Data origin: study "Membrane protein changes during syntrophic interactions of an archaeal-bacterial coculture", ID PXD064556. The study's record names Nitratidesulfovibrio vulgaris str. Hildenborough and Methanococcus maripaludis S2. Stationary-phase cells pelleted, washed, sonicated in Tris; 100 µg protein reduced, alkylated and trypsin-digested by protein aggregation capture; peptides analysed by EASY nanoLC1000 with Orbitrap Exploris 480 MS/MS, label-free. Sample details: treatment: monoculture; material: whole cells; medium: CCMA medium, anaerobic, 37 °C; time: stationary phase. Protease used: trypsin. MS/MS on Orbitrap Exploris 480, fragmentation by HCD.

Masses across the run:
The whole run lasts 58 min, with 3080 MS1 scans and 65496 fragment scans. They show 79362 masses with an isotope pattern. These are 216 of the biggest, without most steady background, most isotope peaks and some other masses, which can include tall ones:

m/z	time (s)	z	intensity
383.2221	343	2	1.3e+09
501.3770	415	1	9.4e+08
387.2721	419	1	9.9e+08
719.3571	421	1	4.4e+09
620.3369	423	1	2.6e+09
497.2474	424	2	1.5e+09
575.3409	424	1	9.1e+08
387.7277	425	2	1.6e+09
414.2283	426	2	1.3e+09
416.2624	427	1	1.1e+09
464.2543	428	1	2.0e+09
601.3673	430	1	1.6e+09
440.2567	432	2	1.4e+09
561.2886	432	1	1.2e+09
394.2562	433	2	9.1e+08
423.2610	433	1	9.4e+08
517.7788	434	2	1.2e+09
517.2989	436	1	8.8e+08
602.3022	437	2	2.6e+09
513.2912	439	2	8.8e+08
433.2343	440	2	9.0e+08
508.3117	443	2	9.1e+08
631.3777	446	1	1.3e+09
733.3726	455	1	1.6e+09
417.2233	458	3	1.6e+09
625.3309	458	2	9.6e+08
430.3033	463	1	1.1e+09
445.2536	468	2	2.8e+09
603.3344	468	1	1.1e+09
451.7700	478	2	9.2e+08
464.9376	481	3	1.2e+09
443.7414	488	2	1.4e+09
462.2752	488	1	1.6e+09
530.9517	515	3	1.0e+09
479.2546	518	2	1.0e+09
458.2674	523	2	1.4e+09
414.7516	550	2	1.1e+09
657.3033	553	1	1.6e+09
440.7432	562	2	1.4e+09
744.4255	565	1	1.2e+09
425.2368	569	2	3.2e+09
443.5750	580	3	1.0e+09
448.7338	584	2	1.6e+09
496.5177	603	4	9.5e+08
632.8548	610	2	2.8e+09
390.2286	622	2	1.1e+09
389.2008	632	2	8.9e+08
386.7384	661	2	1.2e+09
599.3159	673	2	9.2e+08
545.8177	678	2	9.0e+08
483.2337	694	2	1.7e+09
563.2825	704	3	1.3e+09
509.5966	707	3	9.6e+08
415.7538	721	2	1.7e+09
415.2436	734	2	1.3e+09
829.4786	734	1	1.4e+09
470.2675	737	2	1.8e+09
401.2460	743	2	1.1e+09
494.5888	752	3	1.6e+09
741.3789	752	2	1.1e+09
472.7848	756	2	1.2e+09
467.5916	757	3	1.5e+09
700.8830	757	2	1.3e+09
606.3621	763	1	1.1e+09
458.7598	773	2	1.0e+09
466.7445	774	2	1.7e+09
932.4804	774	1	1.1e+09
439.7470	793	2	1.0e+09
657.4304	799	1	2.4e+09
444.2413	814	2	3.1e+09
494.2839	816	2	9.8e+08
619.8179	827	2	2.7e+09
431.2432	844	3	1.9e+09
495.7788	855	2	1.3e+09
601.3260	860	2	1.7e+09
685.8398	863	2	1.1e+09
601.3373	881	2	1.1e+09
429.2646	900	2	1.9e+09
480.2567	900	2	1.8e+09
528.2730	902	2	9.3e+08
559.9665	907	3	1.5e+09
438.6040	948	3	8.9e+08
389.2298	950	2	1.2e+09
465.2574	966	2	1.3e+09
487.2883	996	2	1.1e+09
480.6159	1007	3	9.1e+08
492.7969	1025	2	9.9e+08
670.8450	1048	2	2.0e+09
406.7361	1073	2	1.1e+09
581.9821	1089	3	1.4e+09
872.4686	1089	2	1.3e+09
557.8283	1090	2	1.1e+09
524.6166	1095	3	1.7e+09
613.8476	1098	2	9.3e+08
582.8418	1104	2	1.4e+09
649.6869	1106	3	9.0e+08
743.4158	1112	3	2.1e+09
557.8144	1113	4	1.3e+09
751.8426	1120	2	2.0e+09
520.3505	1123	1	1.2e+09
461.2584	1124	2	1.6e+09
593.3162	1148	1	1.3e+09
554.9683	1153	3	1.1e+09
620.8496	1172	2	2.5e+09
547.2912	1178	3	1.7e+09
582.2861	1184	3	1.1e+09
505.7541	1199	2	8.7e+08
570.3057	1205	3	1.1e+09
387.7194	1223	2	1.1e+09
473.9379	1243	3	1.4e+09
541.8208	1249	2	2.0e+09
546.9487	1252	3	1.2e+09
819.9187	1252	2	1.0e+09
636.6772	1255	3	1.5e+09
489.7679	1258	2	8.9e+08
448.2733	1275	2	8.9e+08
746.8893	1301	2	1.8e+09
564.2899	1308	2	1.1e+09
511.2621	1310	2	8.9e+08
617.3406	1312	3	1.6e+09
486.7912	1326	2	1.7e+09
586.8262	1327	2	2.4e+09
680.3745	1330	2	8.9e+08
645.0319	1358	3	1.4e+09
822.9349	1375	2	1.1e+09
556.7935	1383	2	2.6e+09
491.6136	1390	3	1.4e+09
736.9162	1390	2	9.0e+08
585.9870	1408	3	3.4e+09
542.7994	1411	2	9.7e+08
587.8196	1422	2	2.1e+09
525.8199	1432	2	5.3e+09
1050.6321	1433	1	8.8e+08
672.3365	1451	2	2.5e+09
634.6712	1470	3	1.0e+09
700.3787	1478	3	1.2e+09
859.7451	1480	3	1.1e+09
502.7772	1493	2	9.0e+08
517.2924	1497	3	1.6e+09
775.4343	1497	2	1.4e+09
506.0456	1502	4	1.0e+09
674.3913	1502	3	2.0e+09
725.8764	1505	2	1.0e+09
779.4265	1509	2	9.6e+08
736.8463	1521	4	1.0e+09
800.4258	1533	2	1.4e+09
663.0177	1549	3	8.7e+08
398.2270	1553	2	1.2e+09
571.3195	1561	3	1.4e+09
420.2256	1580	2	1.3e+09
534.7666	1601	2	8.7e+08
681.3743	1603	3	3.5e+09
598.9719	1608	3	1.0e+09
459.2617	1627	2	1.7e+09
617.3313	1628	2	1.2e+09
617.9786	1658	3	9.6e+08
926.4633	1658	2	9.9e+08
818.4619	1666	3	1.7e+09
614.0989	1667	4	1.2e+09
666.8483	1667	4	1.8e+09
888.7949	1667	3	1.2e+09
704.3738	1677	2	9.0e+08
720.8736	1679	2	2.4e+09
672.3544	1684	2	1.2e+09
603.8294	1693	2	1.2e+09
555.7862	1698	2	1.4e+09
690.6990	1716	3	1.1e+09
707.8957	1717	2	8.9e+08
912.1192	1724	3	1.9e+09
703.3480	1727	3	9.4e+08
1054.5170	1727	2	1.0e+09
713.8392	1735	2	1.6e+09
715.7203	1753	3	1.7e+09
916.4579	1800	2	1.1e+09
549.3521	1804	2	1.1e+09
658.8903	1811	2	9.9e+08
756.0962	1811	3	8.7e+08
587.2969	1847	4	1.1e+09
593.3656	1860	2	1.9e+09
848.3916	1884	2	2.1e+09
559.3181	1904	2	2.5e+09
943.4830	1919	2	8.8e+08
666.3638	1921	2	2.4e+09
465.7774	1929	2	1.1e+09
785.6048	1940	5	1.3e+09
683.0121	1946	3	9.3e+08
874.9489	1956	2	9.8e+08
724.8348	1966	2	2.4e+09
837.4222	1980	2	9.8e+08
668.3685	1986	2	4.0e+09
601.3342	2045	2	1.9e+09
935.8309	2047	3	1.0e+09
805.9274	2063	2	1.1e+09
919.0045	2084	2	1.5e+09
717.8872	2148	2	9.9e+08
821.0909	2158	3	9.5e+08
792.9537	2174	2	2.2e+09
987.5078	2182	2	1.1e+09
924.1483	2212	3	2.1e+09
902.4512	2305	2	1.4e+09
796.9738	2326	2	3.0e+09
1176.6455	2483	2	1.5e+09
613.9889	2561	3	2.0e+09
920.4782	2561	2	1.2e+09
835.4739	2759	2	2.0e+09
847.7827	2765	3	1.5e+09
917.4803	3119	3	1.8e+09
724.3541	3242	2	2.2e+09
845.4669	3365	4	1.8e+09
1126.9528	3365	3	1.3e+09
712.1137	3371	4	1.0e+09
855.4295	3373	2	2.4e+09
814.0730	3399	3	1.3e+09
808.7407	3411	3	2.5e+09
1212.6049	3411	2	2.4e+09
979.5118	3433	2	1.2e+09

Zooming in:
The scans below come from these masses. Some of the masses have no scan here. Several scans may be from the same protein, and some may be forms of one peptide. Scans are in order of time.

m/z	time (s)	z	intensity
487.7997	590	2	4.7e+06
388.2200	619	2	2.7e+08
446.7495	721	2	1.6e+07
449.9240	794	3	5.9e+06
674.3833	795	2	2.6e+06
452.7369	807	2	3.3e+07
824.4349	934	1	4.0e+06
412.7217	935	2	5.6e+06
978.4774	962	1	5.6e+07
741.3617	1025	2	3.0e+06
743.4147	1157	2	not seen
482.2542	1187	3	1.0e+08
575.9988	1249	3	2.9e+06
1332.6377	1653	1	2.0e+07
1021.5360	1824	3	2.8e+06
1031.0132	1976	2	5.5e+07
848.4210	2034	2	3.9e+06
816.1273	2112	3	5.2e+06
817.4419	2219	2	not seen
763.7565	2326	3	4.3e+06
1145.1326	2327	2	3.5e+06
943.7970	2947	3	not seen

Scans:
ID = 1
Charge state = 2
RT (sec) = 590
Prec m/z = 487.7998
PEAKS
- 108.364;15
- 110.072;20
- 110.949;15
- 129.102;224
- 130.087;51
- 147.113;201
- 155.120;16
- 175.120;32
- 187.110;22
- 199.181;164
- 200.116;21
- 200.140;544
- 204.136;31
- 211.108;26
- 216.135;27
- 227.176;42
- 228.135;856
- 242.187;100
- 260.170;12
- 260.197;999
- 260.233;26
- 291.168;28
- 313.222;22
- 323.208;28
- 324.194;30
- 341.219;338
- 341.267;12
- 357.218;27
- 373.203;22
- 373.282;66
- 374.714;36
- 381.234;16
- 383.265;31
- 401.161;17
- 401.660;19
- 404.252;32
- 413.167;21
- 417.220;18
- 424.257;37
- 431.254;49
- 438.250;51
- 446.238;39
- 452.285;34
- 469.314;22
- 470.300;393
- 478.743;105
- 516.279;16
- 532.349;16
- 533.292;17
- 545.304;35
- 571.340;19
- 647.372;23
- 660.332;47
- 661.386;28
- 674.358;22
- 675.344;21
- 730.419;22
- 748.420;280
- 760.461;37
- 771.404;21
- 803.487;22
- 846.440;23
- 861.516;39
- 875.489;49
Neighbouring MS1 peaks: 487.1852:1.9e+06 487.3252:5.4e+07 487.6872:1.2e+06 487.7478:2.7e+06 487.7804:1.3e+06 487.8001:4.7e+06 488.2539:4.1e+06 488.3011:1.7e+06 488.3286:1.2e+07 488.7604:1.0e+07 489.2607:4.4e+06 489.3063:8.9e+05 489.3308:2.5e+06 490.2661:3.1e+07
Proposed peptide: LISKEISGK
ID confidence: 99%
Peak labels: 147.113 [y_1]; 204.136 [y_2]; 291.168 [y_3]; 404.252 [y_4]; 533.292 [y_5]; 661.386 [y_6]; 748.420 [y_7]; 374.714 [y_7^2]; 861.516 [y_8]; 431.254 [y_8^2]; 227.176 [b_2]; 571.340 [b_5]; 129.102 [y_1-H2O]; 130.087 [y_1-NH3]; 187.110 [y_2-NH3]; 730.419 [y_7-H2O]; 199.181 [a_2]
Probably mixed in: VDLDKGTVK [z=2] - 532.349 [y_5]; 647.372 [y_6]; 760.461 [y_7]; 875.489 [y_8]

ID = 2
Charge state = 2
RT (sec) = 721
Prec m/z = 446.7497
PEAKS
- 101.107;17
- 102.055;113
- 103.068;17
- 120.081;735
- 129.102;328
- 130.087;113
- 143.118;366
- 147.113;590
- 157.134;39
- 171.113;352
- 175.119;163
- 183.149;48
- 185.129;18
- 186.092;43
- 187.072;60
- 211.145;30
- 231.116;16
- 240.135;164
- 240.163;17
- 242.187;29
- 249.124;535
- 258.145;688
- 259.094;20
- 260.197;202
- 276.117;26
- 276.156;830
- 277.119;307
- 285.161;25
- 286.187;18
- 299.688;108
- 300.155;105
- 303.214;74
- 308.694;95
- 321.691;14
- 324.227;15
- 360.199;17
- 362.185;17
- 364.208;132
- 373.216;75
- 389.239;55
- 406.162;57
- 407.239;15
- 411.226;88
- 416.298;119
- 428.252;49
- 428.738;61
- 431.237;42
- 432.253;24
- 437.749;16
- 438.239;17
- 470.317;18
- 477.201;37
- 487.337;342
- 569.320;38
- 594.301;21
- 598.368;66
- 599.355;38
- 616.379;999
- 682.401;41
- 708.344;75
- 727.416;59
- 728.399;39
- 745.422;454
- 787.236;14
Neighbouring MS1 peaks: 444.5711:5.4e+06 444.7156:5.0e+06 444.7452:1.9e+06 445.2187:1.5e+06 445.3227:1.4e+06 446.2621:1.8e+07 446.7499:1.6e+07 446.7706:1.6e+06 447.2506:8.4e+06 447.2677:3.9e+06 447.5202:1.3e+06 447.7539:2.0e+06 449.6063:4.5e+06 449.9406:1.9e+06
Proposed peptide: FEELRAK
ID confidence: 40%
Peak labels: 147.113 [y_1]; 487.337 [y_4]; 616.379 [y_5]; 308.694 [y_5^2]; 745.422 [y_6]; 373.216 [y_6^2]; 277.119 [b_2]; 406.162 [b_3]; 129.102 [y_1-H2O]; 130.087 [y_1-NH3]; 598.368 [y_5-H2O]; 599.355 [y_5-NH3]; 299.688 [y_5-H2O^2]; 727.416 [y_6-H2O]; 728.399 [y_6-NH3]; 364.208 [y_6-H2O^2]; 249.124 [a_2]; 438.239 [precursor-NH3^2]; 259.094 [int EE]; 101.107 [immonium K]; 102.055 [immonium E]; 120.081 [immonium F]

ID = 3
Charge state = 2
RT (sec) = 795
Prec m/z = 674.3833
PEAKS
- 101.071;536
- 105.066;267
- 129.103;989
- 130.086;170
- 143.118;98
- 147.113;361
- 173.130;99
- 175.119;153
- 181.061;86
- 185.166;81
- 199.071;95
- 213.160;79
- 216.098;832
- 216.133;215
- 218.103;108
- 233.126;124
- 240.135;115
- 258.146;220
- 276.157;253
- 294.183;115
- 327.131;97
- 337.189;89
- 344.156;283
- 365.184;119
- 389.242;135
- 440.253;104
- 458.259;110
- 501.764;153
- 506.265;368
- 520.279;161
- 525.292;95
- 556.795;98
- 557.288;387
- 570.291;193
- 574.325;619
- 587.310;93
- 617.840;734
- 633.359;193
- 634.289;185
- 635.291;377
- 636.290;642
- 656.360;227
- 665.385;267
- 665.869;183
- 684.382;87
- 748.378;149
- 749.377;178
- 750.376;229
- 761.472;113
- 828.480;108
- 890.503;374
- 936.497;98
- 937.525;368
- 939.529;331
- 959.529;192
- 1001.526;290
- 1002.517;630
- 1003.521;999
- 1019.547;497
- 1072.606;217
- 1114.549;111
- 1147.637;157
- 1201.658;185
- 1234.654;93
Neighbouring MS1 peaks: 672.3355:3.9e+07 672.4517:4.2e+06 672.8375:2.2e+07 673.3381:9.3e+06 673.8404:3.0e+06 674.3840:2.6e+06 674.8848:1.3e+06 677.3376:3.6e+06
Proposed peptide: LSKEEKLMIEK
ID confidence: 90%
Other possibilities: LSKEEKIMIEK - 10%
Peak labels for the leading candidate: 147.113 [y_1]; 276.157 [y_2]; 389.242 [y_3]; 520.279 [y_4]; 633.359 [y_5]; 761.472 [y_6]; 890.503 [y_7]; 1019.547 [y_8]; 1147.637 [y_9]; 574.325 [y_9^2]; 1234.654 [y_10]; 617.840 [y_10^2]; 458.259 [b_4]; 587.310 [b_5]; 828.480 [b_7]; 959.529 [b_8]; 1072.606 [b_9]; 1201.658 [b_10]; 129.103 [y_1-H2O]; 130.086 [y_1-NH3]; 258.146 [y_2-H2O]; 1001.526 [y_8-H2O]; 1002.517 [y_8-NH3]; 501.764 [y_8-NH3^2]; 440.253 [b_4-H2O]; 173.130 [a_2]; 665.385 [precursor-H2O^2]; 665.869 [precursor-NH3^2]; 216.133 [int SK]

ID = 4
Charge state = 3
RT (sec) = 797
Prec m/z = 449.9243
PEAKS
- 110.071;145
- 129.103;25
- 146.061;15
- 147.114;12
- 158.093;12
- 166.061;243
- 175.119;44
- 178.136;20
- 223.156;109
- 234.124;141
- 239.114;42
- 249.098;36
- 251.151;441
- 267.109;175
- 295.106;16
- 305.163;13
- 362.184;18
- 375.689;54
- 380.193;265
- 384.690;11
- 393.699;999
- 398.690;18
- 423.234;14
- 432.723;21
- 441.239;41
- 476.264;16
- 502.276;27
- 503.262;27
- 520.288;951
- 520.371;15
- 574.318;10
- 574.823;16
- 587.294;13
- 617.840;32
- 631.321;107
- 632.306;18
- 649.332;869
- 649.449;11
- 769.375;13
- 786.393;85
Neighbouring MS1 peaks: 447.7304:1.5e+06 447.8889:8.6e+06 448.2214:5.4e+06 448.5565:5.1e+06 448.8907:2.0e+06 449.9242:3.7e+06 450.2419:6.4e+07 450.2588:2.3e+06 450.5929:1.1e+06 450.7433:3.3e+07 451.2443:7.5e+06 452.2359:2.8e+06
Same neutral mass as scan 3, at another charge and at about the same time. Shared peaks include scan 3's y_1, y_4, y_9^2 and y_10^2.
Proposed peptide: LSKEEKLMIEK
ID confidence: 85%
Other possibilities: LSKEEKIMIEK - 5%
Peak labels for the leading candidate: 147.114 [y_1]; 520.288 [y_4]; 574.318 [y_9^2]; 617.840 [y_10^2]; 587.294 [b_5]; 129.103 [y_1-H2O]; 502.276 [y_4-H2O]; 503.262 [y_4-NH3]; 441.239 [b_4-NH3]

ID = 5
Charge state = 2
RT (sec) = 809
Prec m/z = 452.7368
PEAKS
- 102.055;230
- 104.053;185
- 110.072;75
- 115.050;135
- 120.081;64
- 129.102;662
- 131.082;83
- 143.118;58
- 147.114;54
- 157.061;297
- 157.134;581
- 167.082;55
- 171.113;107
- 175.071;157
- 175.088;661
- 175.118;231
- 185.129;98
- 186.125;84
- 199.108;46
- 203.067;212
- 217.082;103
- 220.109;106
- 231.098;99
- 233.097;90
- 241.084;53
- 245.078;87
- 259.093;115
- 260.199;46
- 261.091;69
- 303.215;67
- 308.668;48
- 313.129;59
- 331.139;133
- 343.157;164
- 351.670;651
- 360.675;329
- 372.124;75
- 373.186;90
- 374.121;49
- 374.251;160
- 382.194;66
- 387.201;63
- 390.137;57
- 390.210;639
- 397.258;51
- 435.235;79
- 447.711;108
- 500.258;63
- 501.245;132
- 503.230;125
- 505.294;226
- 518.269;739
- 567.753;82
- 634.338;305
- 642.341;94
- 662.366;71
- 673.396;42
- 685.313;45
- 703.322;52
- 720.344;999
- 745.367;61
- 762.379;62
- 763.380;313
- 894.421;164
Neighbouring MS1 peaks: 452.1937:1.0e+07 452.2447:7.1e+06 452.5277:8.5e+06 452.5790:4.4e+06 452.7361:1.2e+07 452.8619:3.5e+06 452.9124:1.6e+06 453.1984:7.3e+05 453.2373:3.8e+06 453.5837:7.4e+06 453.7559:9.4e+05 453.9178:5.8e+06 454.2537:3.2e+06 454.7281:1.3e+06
Proposed peptide: no confident match
Some peaks fit a peptide that may have been co-isolated: SDEEMEEMAKR [z=3] - 175.118 [y_1]; 203.067 [b_2]; 303.215 [y_2]; 374.251 [y_3]; 505.294 [y_4]; 634.338 [y_5]; 763.380 [y_6]; 894.421 [y_7]

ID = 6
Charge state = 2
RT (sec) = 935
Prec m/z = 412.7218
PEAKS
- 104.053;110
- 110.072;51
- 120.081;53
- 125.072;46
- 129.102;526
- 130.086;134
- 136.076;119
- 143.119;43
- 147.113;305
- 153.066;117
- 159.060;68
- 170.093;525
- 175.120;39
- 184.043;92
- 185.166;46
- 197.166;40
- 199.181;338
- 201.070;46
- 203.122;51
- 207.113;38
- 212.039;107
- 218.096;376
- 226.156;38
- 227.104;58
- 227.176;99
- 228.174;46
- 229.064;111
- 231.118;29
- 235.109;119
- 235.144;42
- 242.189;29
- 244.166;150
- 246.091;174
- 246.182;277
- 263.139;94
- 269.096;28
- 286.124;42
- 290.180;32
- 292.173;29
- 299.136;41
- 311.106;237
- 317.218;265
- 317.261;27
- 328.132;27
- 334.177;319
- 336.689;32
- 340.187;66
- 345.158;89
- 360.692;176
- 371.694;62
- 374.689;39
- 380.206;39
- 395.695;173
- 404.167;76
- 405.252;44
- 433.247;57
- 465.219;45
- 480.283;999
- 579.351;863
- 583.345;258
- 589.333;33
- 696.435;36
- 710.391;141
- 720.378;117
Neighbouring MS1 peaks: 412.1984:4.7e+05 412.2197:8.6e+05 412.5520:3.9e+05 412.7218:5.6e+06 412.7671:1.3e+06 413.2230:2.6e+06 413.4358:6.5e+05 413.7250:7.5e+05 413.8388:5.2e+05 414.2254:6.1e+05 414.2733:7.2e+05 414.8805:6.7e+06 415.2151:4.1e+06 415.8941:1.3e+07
Proposed peptide: NMVYAVK
ID confidence: 99%
Peak labels: 147.113 [y_1]; 246.182 [y_2]; 317.218 [y_3]; 480.283 [y_4]; 579.351 [y_5]; 290.180 [y_5^2]; 710.391 [y_6]; 246.091 [b_2]; 345.158 [b_3]; 129.102 [y_1-H2O]; 130.086 [y_1-NH3]; 229.064 [b_2-NH3]; 328.132 [b_3-NH3]; 218.096 [a_2]; 203.122 [int MV-CO]; 207.113 [int YA-CO]; 231.118 [int MV]; 235.109 [int YA]; 235.144 [int VY-CO]; 263.139 [int VY]; 334.177 [int VYA]; 433.247 [int VYAV]; 465.219 [int MVYA]; 104.053 [immonium M]; 136.076 [immonium Y]

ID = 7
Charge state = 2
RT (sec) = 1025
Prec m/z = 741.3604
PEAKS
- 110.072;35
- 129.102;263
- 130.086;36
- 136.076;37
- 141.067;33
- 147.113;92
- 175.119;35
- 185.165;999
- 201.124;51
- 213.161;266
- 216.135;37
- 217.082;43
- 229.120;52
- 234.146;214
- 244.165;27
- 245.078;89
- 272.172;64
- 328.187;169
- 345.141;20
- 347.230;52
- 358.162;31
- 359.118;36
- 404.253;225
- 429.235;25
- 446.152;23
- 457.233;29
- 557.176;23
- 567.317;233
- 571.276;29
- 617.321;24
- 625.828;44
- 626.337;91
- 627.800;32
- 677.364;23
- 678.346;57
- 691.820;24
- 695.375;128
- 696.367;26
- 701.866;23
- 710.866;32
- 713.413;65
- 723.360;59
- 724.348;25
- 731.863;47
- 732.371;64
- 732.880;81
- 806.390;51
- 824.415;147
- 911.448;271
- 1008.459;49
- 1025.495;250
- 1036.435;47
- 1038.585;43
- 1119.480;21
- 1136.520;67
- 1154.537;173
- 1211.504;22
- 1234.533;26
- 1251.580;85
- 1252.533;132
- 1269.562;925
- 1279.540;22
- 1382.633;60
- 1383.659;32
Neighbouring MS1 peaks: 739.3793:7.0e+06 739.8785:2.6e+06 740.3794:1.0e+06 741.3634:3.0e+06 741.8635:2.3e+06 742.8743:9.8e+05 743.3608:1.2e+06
Proposed peptide: VIDENSEQYGISK
ID confidence: 99%
Peak labels: 147.113 [y_1]; 234.146 [y_2]; 347.230 [y_3]; 404.253 [y_4]; 567.317 [y_5]; 695.375 [y_6]; 824.415 [y_7]; 911.448 [y_8]; 1025.495 [y_9]; 1154.537 [y_10]; 1269.562 [y_11]; 213.161 [b_2]; 328.187 [b_3]; 457.233 [b_4]; 571.276 [b_5]; 129.102 [y_1-H2O]; 130.086 [y_1-NH3]; 216.135 [y_2-H2O]; 677.364 [y_6-H2O]; 678.346 [y_6-NH3]; 1008.459 [y_9-NH3]; 1136.520 [y_10-H2O]; 1252.533 [y_11-NH3]; 185.165 [a_2]; 429.235 [a_4]; 201.124 [int IS]; 217.082 [int SE]; 229.120 [int ID]; 245.078 [int DE]; 345.141 [int SEQ]; 358.162 [int IDE]; 446.152 [int DENS]; 136.076 [immonium Y]

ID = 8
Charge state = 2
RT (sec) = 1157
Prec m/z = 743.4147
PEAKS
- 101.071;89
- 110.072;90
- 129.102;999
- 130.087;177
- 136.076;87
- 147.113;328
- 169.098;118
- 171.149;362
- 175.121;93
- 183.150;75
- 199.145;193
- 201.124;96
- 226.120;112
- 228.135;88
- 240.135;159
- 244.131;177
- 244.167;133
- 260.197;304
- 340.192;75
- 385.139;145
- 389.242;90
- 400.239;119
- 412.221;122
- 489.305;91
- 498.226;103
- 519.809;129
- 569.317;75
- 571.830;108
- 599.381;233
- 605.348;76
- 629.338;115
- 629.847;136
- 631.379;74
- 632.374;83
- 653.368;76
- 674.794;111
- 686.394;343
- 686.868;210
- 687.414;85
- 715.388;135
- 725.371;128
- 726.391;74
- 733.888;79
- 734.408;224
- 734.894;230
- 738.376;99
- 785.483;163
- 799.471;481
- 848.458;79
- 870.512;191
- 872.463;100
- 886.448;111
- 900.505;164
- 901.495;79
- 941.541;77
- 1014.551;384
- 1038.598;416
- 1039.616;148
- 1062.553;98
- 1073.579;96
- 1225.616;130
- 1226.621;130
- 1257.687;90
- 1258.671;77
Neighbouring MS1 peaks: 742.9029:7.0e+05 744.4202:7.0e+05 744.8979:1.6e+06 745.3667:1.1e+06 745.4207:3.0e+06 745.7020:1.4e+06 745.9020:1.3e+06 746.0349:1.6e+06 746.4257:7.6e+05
Proposed peptide: INDKNDVSPLEIK via the M+1 peak
ID confidence: 90%
Peak labels: 147.113 [y_1]; 260.197 [y_2]; 389.242 [y_3]; 599.381 [y_5]; 785.483 [y_7]; 900.505 [y_8]; 1014.551 [y_9]; 571.830 [y_10^2]; 1257.687 [y_11]; 629.338 [y_11^2]; 228.135 [b_2]; 886.448 [b_8]; 1225.616 [b_11]; 129.102 [y_1-H2O]; 130.087 [y_1-NH3]; 733.888 [precursor-H2O^2]; 1226.621 [b_11+i]

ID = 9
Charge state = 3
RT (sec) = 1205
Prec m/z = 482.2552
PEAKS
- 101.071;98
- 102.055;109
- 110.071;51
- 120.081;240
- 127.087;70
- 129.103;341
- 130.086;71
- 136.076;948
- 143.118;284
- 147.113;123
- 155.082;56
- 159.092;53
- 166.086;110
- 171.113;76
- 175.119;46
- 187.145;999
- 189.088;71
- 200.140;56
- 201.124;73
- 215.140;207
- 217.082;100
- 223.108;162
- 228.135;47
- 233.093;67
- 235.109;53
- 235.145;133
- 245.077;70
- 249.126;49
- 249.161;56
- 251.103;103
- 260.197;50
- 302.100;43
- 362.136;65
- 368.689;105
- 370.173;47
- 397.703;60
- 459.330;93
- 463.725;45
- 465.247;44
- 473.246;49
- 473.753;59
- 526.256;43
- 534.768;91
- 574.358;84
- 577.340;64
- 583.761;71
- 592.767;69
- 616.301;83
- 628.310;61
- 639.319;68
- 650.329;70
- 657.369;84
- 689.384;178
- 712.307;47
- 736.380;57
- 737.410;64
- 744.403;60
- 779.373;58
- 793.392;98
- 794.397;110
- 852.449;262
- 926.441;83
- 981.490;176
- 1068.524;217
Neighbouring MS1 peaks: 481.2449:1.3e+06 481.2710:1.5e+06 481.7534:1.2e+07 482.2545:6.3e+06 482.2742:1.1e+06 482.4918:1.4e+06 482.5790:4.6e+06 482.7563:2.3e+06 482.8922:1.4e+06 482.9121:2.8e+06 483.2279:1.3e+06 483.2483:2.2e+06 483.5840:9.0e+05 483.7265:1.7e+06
Proposed peptide: no peptide assigned

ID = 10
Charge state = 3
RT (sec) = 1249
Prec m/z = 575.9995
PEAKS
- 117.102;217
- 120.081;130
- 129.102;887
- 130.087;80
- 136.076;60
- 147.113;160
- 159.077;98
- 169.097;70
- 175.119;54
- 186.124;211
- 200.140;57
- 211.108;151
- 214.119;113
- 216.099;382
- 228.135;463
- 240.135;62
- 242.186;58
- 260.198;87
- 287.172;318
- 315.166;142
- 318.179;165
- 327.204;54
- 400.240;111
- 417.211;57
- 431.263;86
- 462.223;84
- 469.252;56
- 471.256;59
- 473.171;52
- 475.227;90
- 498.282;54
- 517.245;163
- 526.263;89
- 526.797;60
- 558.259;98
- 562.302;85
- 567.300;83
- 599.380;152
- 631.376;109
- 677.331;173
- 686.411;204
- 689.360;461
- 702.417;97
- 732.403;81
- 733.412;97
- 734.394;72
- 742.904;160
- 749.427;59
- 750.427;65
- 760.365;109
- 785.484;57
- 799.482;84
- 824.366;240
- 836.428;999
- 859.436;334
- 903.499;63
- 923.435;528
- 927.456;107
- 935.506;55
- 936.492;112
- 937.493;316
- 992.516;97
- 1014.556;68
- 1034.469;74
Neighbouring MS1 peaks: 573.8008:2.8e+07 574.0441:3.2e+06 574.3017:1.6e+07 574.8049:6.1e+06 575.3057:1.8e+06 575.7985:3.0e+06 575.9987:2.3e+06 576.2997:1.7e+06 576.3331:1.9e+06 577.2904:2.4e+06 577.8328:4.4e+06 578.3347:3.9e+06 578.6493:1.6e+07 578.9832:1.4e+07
Proposed peptide: LKINDKNDVSPLEIK
ID confidence: 90%
Peak labels: 147.113 [y_1]; 260.198 [y_2]; 599.380 [y_5]; 686.411 [y_6]; 785.484 [y_7]; 1014.556 [y_9]; 742.904 [y_13^2]; 242.186 [b_2]; 471.256 [b_8^2]; 129.102 [y_1-H2O]; 130.087 [y_1-NH3]; 734.394 [y_13-NH3^2]
Probably mixed in: VQVM[+15.9949]DMLGNK [z=2] - 228.135 [b_2]; 318.179 [y_3]; 327.204 [b_3]; 431.263 [y_4]; 562.302 [y_5]; 677.331 [y_6]; 824.366 [y_7]; 923.435 [y_8]

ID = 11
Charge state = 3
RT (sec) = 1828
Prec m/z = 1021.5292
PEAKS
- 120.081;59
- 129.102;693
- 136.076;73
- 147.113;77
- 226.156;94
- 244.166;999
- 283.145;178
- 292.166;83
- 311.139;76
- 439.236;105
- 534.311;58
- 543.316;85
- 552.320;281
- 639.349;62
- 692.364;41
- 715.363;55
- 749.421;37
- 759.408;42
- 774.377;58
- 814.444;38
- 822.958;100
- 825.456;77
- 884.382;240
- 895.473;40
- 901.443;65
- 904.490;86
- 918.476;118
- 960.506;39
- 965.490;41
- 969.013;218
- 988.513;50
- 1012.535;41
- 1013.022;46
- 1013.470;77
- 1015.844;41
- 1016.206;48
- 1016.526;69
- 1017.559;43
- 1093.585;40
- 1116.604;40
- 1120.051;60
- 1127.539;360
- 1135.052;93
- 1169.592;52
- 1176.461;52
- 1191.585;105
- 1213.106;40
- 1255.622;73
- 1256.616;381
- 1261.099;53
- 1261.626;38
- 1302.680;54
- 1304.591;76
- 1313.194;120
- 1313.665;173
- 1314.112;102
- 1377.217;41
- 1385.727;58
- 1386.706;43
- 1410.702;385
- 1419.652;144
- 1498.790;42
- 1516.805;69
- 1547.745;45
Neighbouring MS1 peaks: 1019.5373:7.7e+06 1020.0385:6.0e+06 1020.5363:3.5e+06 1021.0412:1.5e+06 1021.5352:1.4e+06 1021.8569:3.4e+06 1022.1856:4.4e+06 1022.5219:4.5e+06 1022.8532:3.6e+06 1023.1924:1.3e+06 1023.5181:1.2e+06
Proposed peptide: unidentified

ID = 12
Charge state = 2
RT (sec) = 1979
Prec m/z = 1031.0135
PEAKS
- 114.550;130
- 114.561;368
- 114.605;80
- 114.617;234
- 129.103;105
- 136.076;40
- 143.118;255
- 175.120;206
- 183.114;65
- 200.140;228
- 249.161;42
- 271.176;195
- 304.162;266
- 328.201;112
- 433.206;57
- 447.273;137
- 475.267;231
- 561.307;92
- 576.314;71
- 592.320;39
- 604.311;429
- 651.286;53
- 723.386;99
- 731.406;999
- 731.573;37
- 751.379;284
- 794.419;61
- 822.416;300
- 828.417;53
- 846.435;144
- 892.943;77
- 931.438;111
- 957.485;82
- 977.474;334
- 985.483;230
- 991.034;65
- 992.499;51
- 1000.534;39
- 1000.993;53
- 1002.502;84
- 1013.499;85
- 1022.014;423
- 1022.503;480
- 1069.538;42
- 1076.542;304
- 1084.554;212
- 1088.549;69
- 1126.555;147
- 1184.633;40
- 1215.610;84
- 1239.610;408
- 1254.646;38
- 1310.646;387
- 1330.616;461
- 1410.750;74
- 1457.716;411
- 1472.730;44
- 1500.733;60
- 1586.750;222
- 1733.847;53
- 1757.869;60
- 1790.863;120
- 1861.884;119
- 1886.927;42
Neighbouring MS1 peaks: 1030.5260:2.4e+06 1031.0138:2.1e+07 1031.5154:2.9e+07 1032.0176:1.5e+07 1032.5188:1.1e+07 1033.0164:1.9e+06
Proposed peptide: YIENMVGKGDFYLLNER
ID confidence: 99%
Peak labels: 175.120 [y_1]; 304.162 [y_2]; 1069.538 [y_8]; 1126.555 [y_9]; 1254.646 [y_10]; 1410.750 [y_12]; 828.417 [y_14^2]; 892.943 [y_15^2]; 651.286 [b_5]; 992.499 [b_9]; 822.416 [b_14^2]; 1757.869 [b_15]; 1886.927 [b_16]; 249.161 [a_2]; 1022.014 [precursor-H2O^2]; 1022.503 [precursor-NH3^2]; 136.076 [immonium Y]

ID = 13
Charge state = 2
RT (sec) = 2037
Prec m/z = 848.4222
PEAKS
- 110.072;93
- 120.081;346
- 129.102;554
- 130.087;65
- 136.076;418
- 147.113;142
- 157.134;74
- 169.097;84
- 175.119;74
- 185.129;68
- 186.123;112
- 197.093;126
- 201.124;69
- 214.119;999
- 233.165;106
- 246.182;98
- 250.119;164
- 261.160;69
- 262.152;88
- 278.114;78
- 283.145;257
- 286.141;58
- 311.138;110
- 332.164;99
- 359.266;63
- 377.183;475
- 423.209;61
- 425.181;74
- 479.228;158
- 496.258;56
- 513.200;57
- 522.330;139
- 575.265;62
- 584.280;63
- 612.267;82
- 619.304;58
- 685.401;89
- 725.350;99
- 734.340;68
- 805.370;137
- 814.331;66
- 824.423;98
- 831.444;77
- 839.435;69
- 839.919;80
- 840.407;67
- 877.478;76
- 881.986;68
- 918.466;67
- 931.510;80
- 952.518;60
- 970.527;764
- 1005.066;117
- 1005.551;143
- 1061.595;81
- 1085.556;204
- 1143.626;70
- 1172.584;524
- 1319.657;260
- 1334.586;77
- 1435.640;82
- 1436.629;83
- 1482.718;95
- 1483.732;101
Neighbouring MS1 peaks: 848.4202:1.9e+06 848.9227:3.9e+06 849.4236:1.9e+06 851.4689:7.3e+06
Proposed peptide: VNYFSDPSTYYIVK
ID confidence: 99%
Peak labels: 147.113 [y_1]; 246.182 [y_2]; 359.266 [y_3]; 522.330 [y_4]; 970.527 [y_8]; 1085.556 [y_9]; 1172.584 [y_10]; 1319.657 [y_11]; 1482.718 [y_12]; 214.119 [b_2]; 377.183 [b_3]; 129.102 [y_1-H2O]; 130.087 [y_1-NH3]; 952.518 [y_8-H2O]; 197.093 [b_2-NH3]; 186.123 [a_2]; 250.119 [int NY-CO]; 278.114 [int NY]; 283.145 [int YF-CO]; 286.141 [int PST]; 311.138 [int YF]; 425.181 [int NYF]; 513.200 [int YFSD]; 612.267 [int PSTYY]; 725.350 [int PSTYYI]; 120.081 [immonium F]; 136.076 [immonium Y]; 1483.732 [y_12+i]

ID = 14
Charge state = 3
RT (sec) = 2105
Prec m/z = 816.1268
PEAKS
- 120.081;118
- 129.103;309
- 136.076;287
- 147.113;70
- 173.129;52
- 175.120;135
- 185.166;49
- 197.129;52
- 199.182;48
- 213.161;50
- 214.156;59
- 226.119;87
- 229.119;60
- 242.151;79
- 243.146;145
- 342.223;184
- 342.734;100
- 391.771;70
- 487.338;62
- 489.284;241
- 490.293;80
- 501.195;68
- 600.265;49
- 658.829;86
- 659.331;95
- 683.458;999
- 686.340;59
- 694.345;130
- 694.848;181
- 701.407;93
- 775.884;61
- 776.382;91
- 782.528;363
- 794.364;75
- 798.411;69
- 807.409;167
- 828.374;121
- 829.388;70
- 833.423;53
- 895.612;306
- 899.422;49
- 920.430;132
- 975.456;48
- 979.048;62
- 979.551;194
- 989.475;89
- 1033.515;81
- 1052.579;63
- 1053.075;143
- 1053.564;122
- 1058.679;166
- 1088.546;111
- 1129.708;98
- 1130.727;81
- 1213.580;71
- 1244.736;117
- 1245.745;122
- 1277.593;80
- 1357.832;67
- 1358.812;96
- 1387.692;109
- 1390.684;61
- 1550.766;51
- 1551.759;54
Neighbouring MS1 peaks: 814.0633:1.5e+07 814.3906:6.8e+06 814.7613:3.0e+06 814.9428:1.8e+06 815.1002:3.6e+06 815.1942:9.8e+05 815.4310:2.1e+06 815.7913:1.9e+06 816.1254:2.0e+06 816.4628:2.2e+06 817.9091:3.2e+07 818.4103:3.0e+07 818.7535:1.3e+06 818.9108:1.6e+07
Proposed peptide: NKVFPSSNDVLDAYIVPVALKR via the M+1 peak
ID confidence: 99%
Peak labels: 175.120 [y_1]; 487.338 [y_4]; 683.458 [y_6]; 782.528 [y_7]; 391.771 [y_7^2]; 895.612 [y_8]; 1058.679 [y_9]; 1129.708 [y_10]; 1244.736 [y_11]; 1357.832 [y_12]; 979.048 [y_18^2]; 1052.579 [y_19^2]; 243.146 [b_2]; 489.284 [b_4]; 989.475 [b_9]; 1088.546 [b_10]; 658.829 [b_12^2]; 1387.692 [b_13]; 694.345 [b_13^2]; 1550.766 [b_14]; 775.884 [b_14^2]; 226.119 [b_2-NH3]; 185.166 [int VL-CO]; 197.129 [int VP]; 213.161 [int VL]; 229.119 [int LD]; 501.195 [int PSSND]; 600.265 [int PSSNDV]; 120.081 [immonium F]; 136.076 [immonium Y]; 659.331 [b_12^2+i]; 694.848 [b_13^2+i]; 776.382 [b_14^2+i]; 979.551 [y_18^2+i]; 1053.075 [y_19^2+i]; 1245.745 [y_11+i]; 1551.759 [b_14+i]

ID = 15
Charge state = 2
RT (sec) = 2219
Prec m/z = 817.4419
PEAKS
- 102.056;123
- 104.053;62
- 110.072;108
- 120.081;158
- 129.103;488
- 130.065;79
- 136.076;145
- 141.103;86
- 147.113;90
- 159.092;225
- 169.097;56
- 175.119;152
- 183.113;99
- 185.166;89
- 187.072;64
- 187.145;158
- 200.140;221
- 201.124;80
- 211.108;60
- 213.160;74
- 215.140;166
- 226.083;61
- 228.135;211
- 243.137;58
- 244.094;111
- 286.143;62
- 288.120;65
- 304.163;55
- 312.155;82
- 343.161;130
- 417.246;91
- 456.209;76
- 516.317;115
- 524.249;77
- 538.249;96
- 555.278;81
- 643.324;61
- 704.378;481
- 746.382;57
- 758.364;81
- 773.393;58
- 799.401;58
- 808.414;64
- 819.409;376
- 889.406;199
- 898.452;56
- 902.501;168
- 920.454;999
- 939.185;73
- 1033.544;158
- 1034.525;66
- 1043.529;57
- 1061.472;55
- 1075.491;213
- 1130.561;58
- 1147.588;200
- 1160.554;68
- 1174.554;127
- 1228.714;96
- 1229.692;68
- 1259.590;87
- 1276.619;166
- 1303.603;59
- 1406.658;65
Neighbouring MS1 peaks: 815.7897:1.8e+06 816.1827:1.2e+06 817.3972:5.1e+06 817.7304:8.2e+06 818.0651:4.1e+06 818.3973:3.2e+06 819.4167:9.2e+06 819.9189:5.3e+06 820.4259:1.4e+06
Proposed peptide: unassigned
Some peaks fit a peptide that may have been co-isolated: ITDANKDMWVENITDGMVIER [z=3] - 175.119 [y_1]; 215.140 [b_2]; 304.163 [y_2]; 417.246 [y_3]; 516.317 [y_4]; 704.378 [y_6]; 758.364 [b_7]; 819.409 [y_7]; 889.406 [b_8]; 920.454 [y_8]; 1075.491 [b_9]; 1174.554 [b_10]; 1276.619 [y_11]; 1303.603 [b_11]

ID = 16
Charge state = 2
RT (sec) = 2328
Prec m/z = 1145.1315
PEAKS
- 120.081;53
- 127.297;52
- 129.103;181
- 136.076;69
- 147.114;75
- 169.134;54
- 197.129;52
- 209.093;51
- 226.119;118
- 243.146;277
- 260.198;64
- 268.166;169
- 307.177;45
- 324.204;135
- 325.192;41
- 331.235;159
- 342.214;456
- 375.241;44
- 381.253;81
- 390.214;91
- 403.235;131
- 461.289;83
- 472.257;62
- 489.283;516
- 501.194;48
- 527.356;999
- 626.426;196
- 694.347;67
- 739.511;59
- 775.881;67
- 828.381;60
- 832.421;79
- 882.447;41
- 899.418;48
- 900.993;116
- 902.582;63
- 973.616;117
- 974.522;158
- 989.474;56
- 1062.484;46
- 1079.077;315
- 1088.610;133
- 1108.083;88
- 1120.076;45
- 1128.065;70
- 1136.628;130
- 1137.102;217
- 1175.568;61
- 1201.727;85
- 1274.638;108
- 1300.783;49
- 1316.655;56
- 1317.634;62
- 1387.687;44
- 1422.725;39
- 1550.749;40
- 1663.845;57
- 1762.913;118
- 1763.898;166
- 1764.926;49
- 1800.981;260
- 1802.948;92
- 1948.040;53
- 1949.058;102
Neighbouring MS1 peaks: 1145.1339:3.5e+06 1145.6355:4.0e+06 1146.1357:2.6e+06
Proposed peptide: NKVFPSSNDVLDAYIVPVALK
ID confidence: 99%
Peak labels: 147.114 [y_1]; 260.198 [y_2]; 331.235 [y_3]; 527.356 [y_5]; 626.426 [y_6]; 739.511 [y_7]; 902.582 [y_8]; 973.616 [y_9]; 1201.727 [y_11]; 1300.783 [y_12]; 1800.981 [y_17]; 900.993 [y_17^2]; 1948.040 [y_18]; 974.522 [y_18^2]; 243.146 [b_2]; 342.214 [b_3]; 489.283 [b_4]; 989.474 [b_9]; 1316.655 [b_12]; 1387.687 [b_13]; 694.347 [b_13^2]; 1550.749 [b_14]; 775.881 [b_14^2]; 1663.845 [b_15]; 832.421 [b_15^2]; 1762.913 [b_16]; 129.103 [y_1-H2O]; 226.119 [b_2-NH3]; 324.204 [b_3-H2O]; 325.192 [b_3-NH3]; 472.257 [b_4-NH3]; 461.289 [a_4]; 1136.628 [precursor-NH3^2]; 169.134 [int VP-CO]; 197.129 [int VP]; 268.166 [int PVA]; 375.241 [int KVF]; 381.253 [int PVAL]; 501.194 [int PSSND]; 120.081 [immonium F]; 136.076 [immonium Y]; 1949.058 [y_18+i]

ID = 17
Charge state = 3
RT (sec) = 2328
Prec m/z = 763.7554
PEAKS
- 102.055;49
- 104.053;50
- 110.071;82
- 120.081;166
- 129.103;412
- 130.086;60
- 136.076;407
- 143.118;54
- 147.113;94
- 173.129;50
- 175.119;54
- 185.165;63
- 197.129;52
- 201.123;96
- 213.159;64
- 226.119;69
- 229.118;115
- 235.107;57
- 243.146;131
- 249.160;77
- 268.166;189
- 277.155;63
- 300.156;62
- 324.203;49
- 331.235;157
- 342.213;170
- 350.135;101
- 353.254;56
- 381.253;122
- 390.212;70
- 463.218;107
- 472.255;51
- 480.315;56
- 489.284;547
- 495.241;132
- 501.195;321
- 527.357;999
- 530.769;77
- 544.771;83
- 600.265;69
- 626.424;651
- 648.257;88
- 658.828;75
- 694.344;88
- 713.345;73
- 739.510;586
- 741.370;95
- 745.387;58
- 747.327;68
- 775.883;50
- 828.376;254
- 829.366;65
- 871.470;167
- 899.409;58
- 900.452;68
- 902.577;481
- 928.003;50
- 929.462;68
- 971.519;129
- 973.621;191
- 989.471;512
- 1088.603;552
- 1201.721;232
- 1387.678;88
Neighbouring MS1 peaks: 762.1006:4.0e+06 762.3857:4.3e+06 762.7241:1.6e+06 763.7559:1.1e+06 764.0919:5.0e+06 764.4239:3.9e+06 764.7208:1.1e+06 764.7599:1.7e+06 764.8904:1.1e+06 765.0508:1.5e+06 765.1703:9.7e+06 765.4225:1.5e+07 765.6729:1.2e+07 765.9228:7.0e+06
The same neutral mass as scan 16, in a different charge state and at about the same time. Recurring here: that scan's y_1, y_3, y_5, y_6, y_7, y_8, y_9 and y_11.
Proposed peptide: NKVFPSSNDVLDAYIVPVALK
ID confidence: 99%
Peak labels: 147.113 [y_1]; 331.235 [y_3]; 527.357 [y_5]; 626.424 [y_6]; 739.510 [y_7]; 902.577 [y_8]; 973.621 [y_9]; 1201.721 [y_11]; 243.146 [b_2]; 342.213 [b_3]; 489.284 [b_4]; 989.471 [b_9]; 495.241 [b_9^2]; 544.771 [b_10^2]; 658.828 [b_12^2]; 1387.678 [b_13]; 694.344 [b_13^2]; 775.883 [b_14^2]; 129.103 [y_1-H2O]; 130.086 [y_1-NH3]; 226.119 [b_2-NH3]; 324.203 [b_3-H2O]; 472.255 [b_4-NH3]; 971.519 [b_18-NH3^2]; 185.165 [int VL-CO]; 197.129 [int VP]; 201.123 [int LD-CO]; 213.159 [int VL]; 229.118 [int LD]; 235.107 [int AY]; 249.160 [int YI-CO]; 268.166 [int PVA]; 277.155 [int YI]; 300.156 [int LDA]; 350.135 [int DAY]; 381.253 [int PVAL]; 463.218 [int LDAY]; 501.195 [int PSSND]; 600.265 [int PSSNDV]; 120.081 [immonium F]; 136.076 [immonium Y]

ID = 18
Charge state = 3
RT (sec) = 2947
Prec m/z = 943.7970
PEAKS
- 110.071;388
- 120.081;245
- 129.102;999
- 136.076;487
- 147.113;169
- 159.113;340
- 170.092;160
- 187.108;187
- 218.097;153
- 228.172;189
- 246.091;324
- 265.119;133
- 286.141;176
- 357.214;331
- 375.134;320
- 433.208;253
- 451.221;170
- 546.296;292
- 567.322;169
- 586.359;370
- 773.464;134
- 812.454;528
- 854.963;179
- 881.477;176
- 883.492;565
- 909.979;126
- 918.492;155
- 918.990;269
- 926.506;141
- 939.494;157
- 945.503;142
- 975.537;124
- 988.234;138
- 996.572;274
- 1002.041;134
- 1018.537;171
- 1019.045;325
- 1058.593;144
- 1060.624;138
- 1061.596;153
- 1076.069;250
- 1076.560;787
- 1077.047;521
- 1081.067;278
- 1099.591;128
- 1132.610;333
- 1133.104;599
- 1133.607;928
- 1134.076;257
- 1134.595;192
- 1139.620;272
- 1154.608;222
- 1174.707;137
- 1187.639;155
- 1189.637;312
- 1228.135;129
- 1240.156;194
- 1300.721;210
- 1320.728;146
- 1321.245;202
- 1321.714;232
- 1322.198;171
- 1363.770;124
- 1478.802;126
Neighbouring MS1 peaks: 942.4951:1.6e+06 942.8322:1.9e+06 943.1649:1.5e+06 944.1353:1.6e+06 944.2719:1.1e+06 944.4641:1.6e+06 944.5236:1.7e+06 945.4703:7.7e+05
Proposed peptide: NMEFFGNLDYANILDDERAVELLK
ID confidence: 90%
Peak labels: 147.113 [y_1]; 1187.639 [y_10]; 1300.721 [y_11]; 881.477 [y_15^2]; 1081.067 [y_19^2]; 1154.608 [y_20^2]; 1228.135 [y_21^2]; 246.091 [b_2]; 375.134 [b_3]; 129.102 [y_1-H2O]; 218.097 [a_2]; 120.081 [immonium F]; 136.076 [immonium Y]
Probably mixed in: VKEPLKSEFELFKEGQILFTYLHLAPEPQLTK [z=4] - 228.172 [b_2]; 357.214 [b_3]; 586.359 [y_5]; 812.454 [y_7]; 883.492 [y_8]; 996.572 [y_9]; 1058.593 [b_9]

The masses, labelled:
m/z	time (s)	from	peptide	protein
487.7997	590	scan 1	LISKEISGK	RimK-like ATPgrasp N-terminal domain-containing protein (Q6M037)
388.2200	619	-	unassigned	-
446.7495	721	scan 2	FEELRAK (only a guess)	nnrE, if the peptide is right
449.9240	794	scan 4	LSKEEKLMIEK	RimK-like ATPgrasp N-terminal domain-containing protein (Q6M037)
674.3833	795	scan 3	LSKEEKLMIEK	RimK-like ATPgrasp N-terminal domain-containing protein (Q6M037)
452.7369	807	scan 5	unassigned	-
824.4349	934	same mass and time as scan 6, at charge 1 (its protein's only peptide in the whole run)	NMVYAVK	Alpha-acetolactate decarboxylase (Q6LZL2) (rests on one peptide)
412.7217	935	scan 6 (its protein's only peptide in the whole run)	NMVYAVK	Alpha-acetolactate decarboxylase (Q6LZL2) (rests on one peptide)
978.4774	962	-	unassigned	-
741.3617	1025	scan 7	VIDENSEQYGISK	nnrE
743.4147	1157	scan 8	INDKNDVSPLEIK via the M+1 peak	nnrE
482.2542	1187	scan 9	unassigned	-
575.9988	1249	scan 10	LKINDKNDVSPLEIK	nnrE
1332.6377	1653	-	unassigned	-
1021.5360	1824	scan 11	unassigned	-
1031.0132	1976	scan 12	YIENMVGKGDFYLLNER	nnrE
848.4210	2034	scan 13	VNYFSDPSTYYIVK	RimK-like ATPgrasp N-terminal domain-containing protein (Q6M037)
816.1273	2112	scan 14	NKVFPSSNDVLDAYIVPVALKR via the M+1 peak	RimK-like ATPgrasp N-terminal domain-containing protein (Q6M037)
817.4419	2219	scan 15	unassigned	-
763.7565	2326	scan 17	NKVFPSSNDVLDAYIVPVALK	RimK-like ATPgrasp N-terminal domain-containing protein (Q6M037)
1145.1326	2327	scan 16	NKVFPSSNDVLDAYIVPVALK	RimK-like ATPgrasp N-terminal domain-containing protein (Q6M037)
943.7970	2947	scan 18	NMEFFGNLDYANILDDERAVELLK	nnrE

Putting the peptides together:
- Scans 1, 3, 4, 13, 14, 16 and 17: 5 peptides of RimK-like ATPgrasp N-terminal domain-containing protein (MMP0435, Q6M037). These scans cover residues 31-61, 88-101 and 189-199 of its 204 residues.
- Scans 7, 8, 10, 12 and 18: 5 peptides of Bifunctional NAD(P)H-hydrate repair enzyme (nnrE, Q6M0L6). These scans cover residues 23-50, 126-149 and 242-258 of its 507 residues. Scan 2 may belong here too.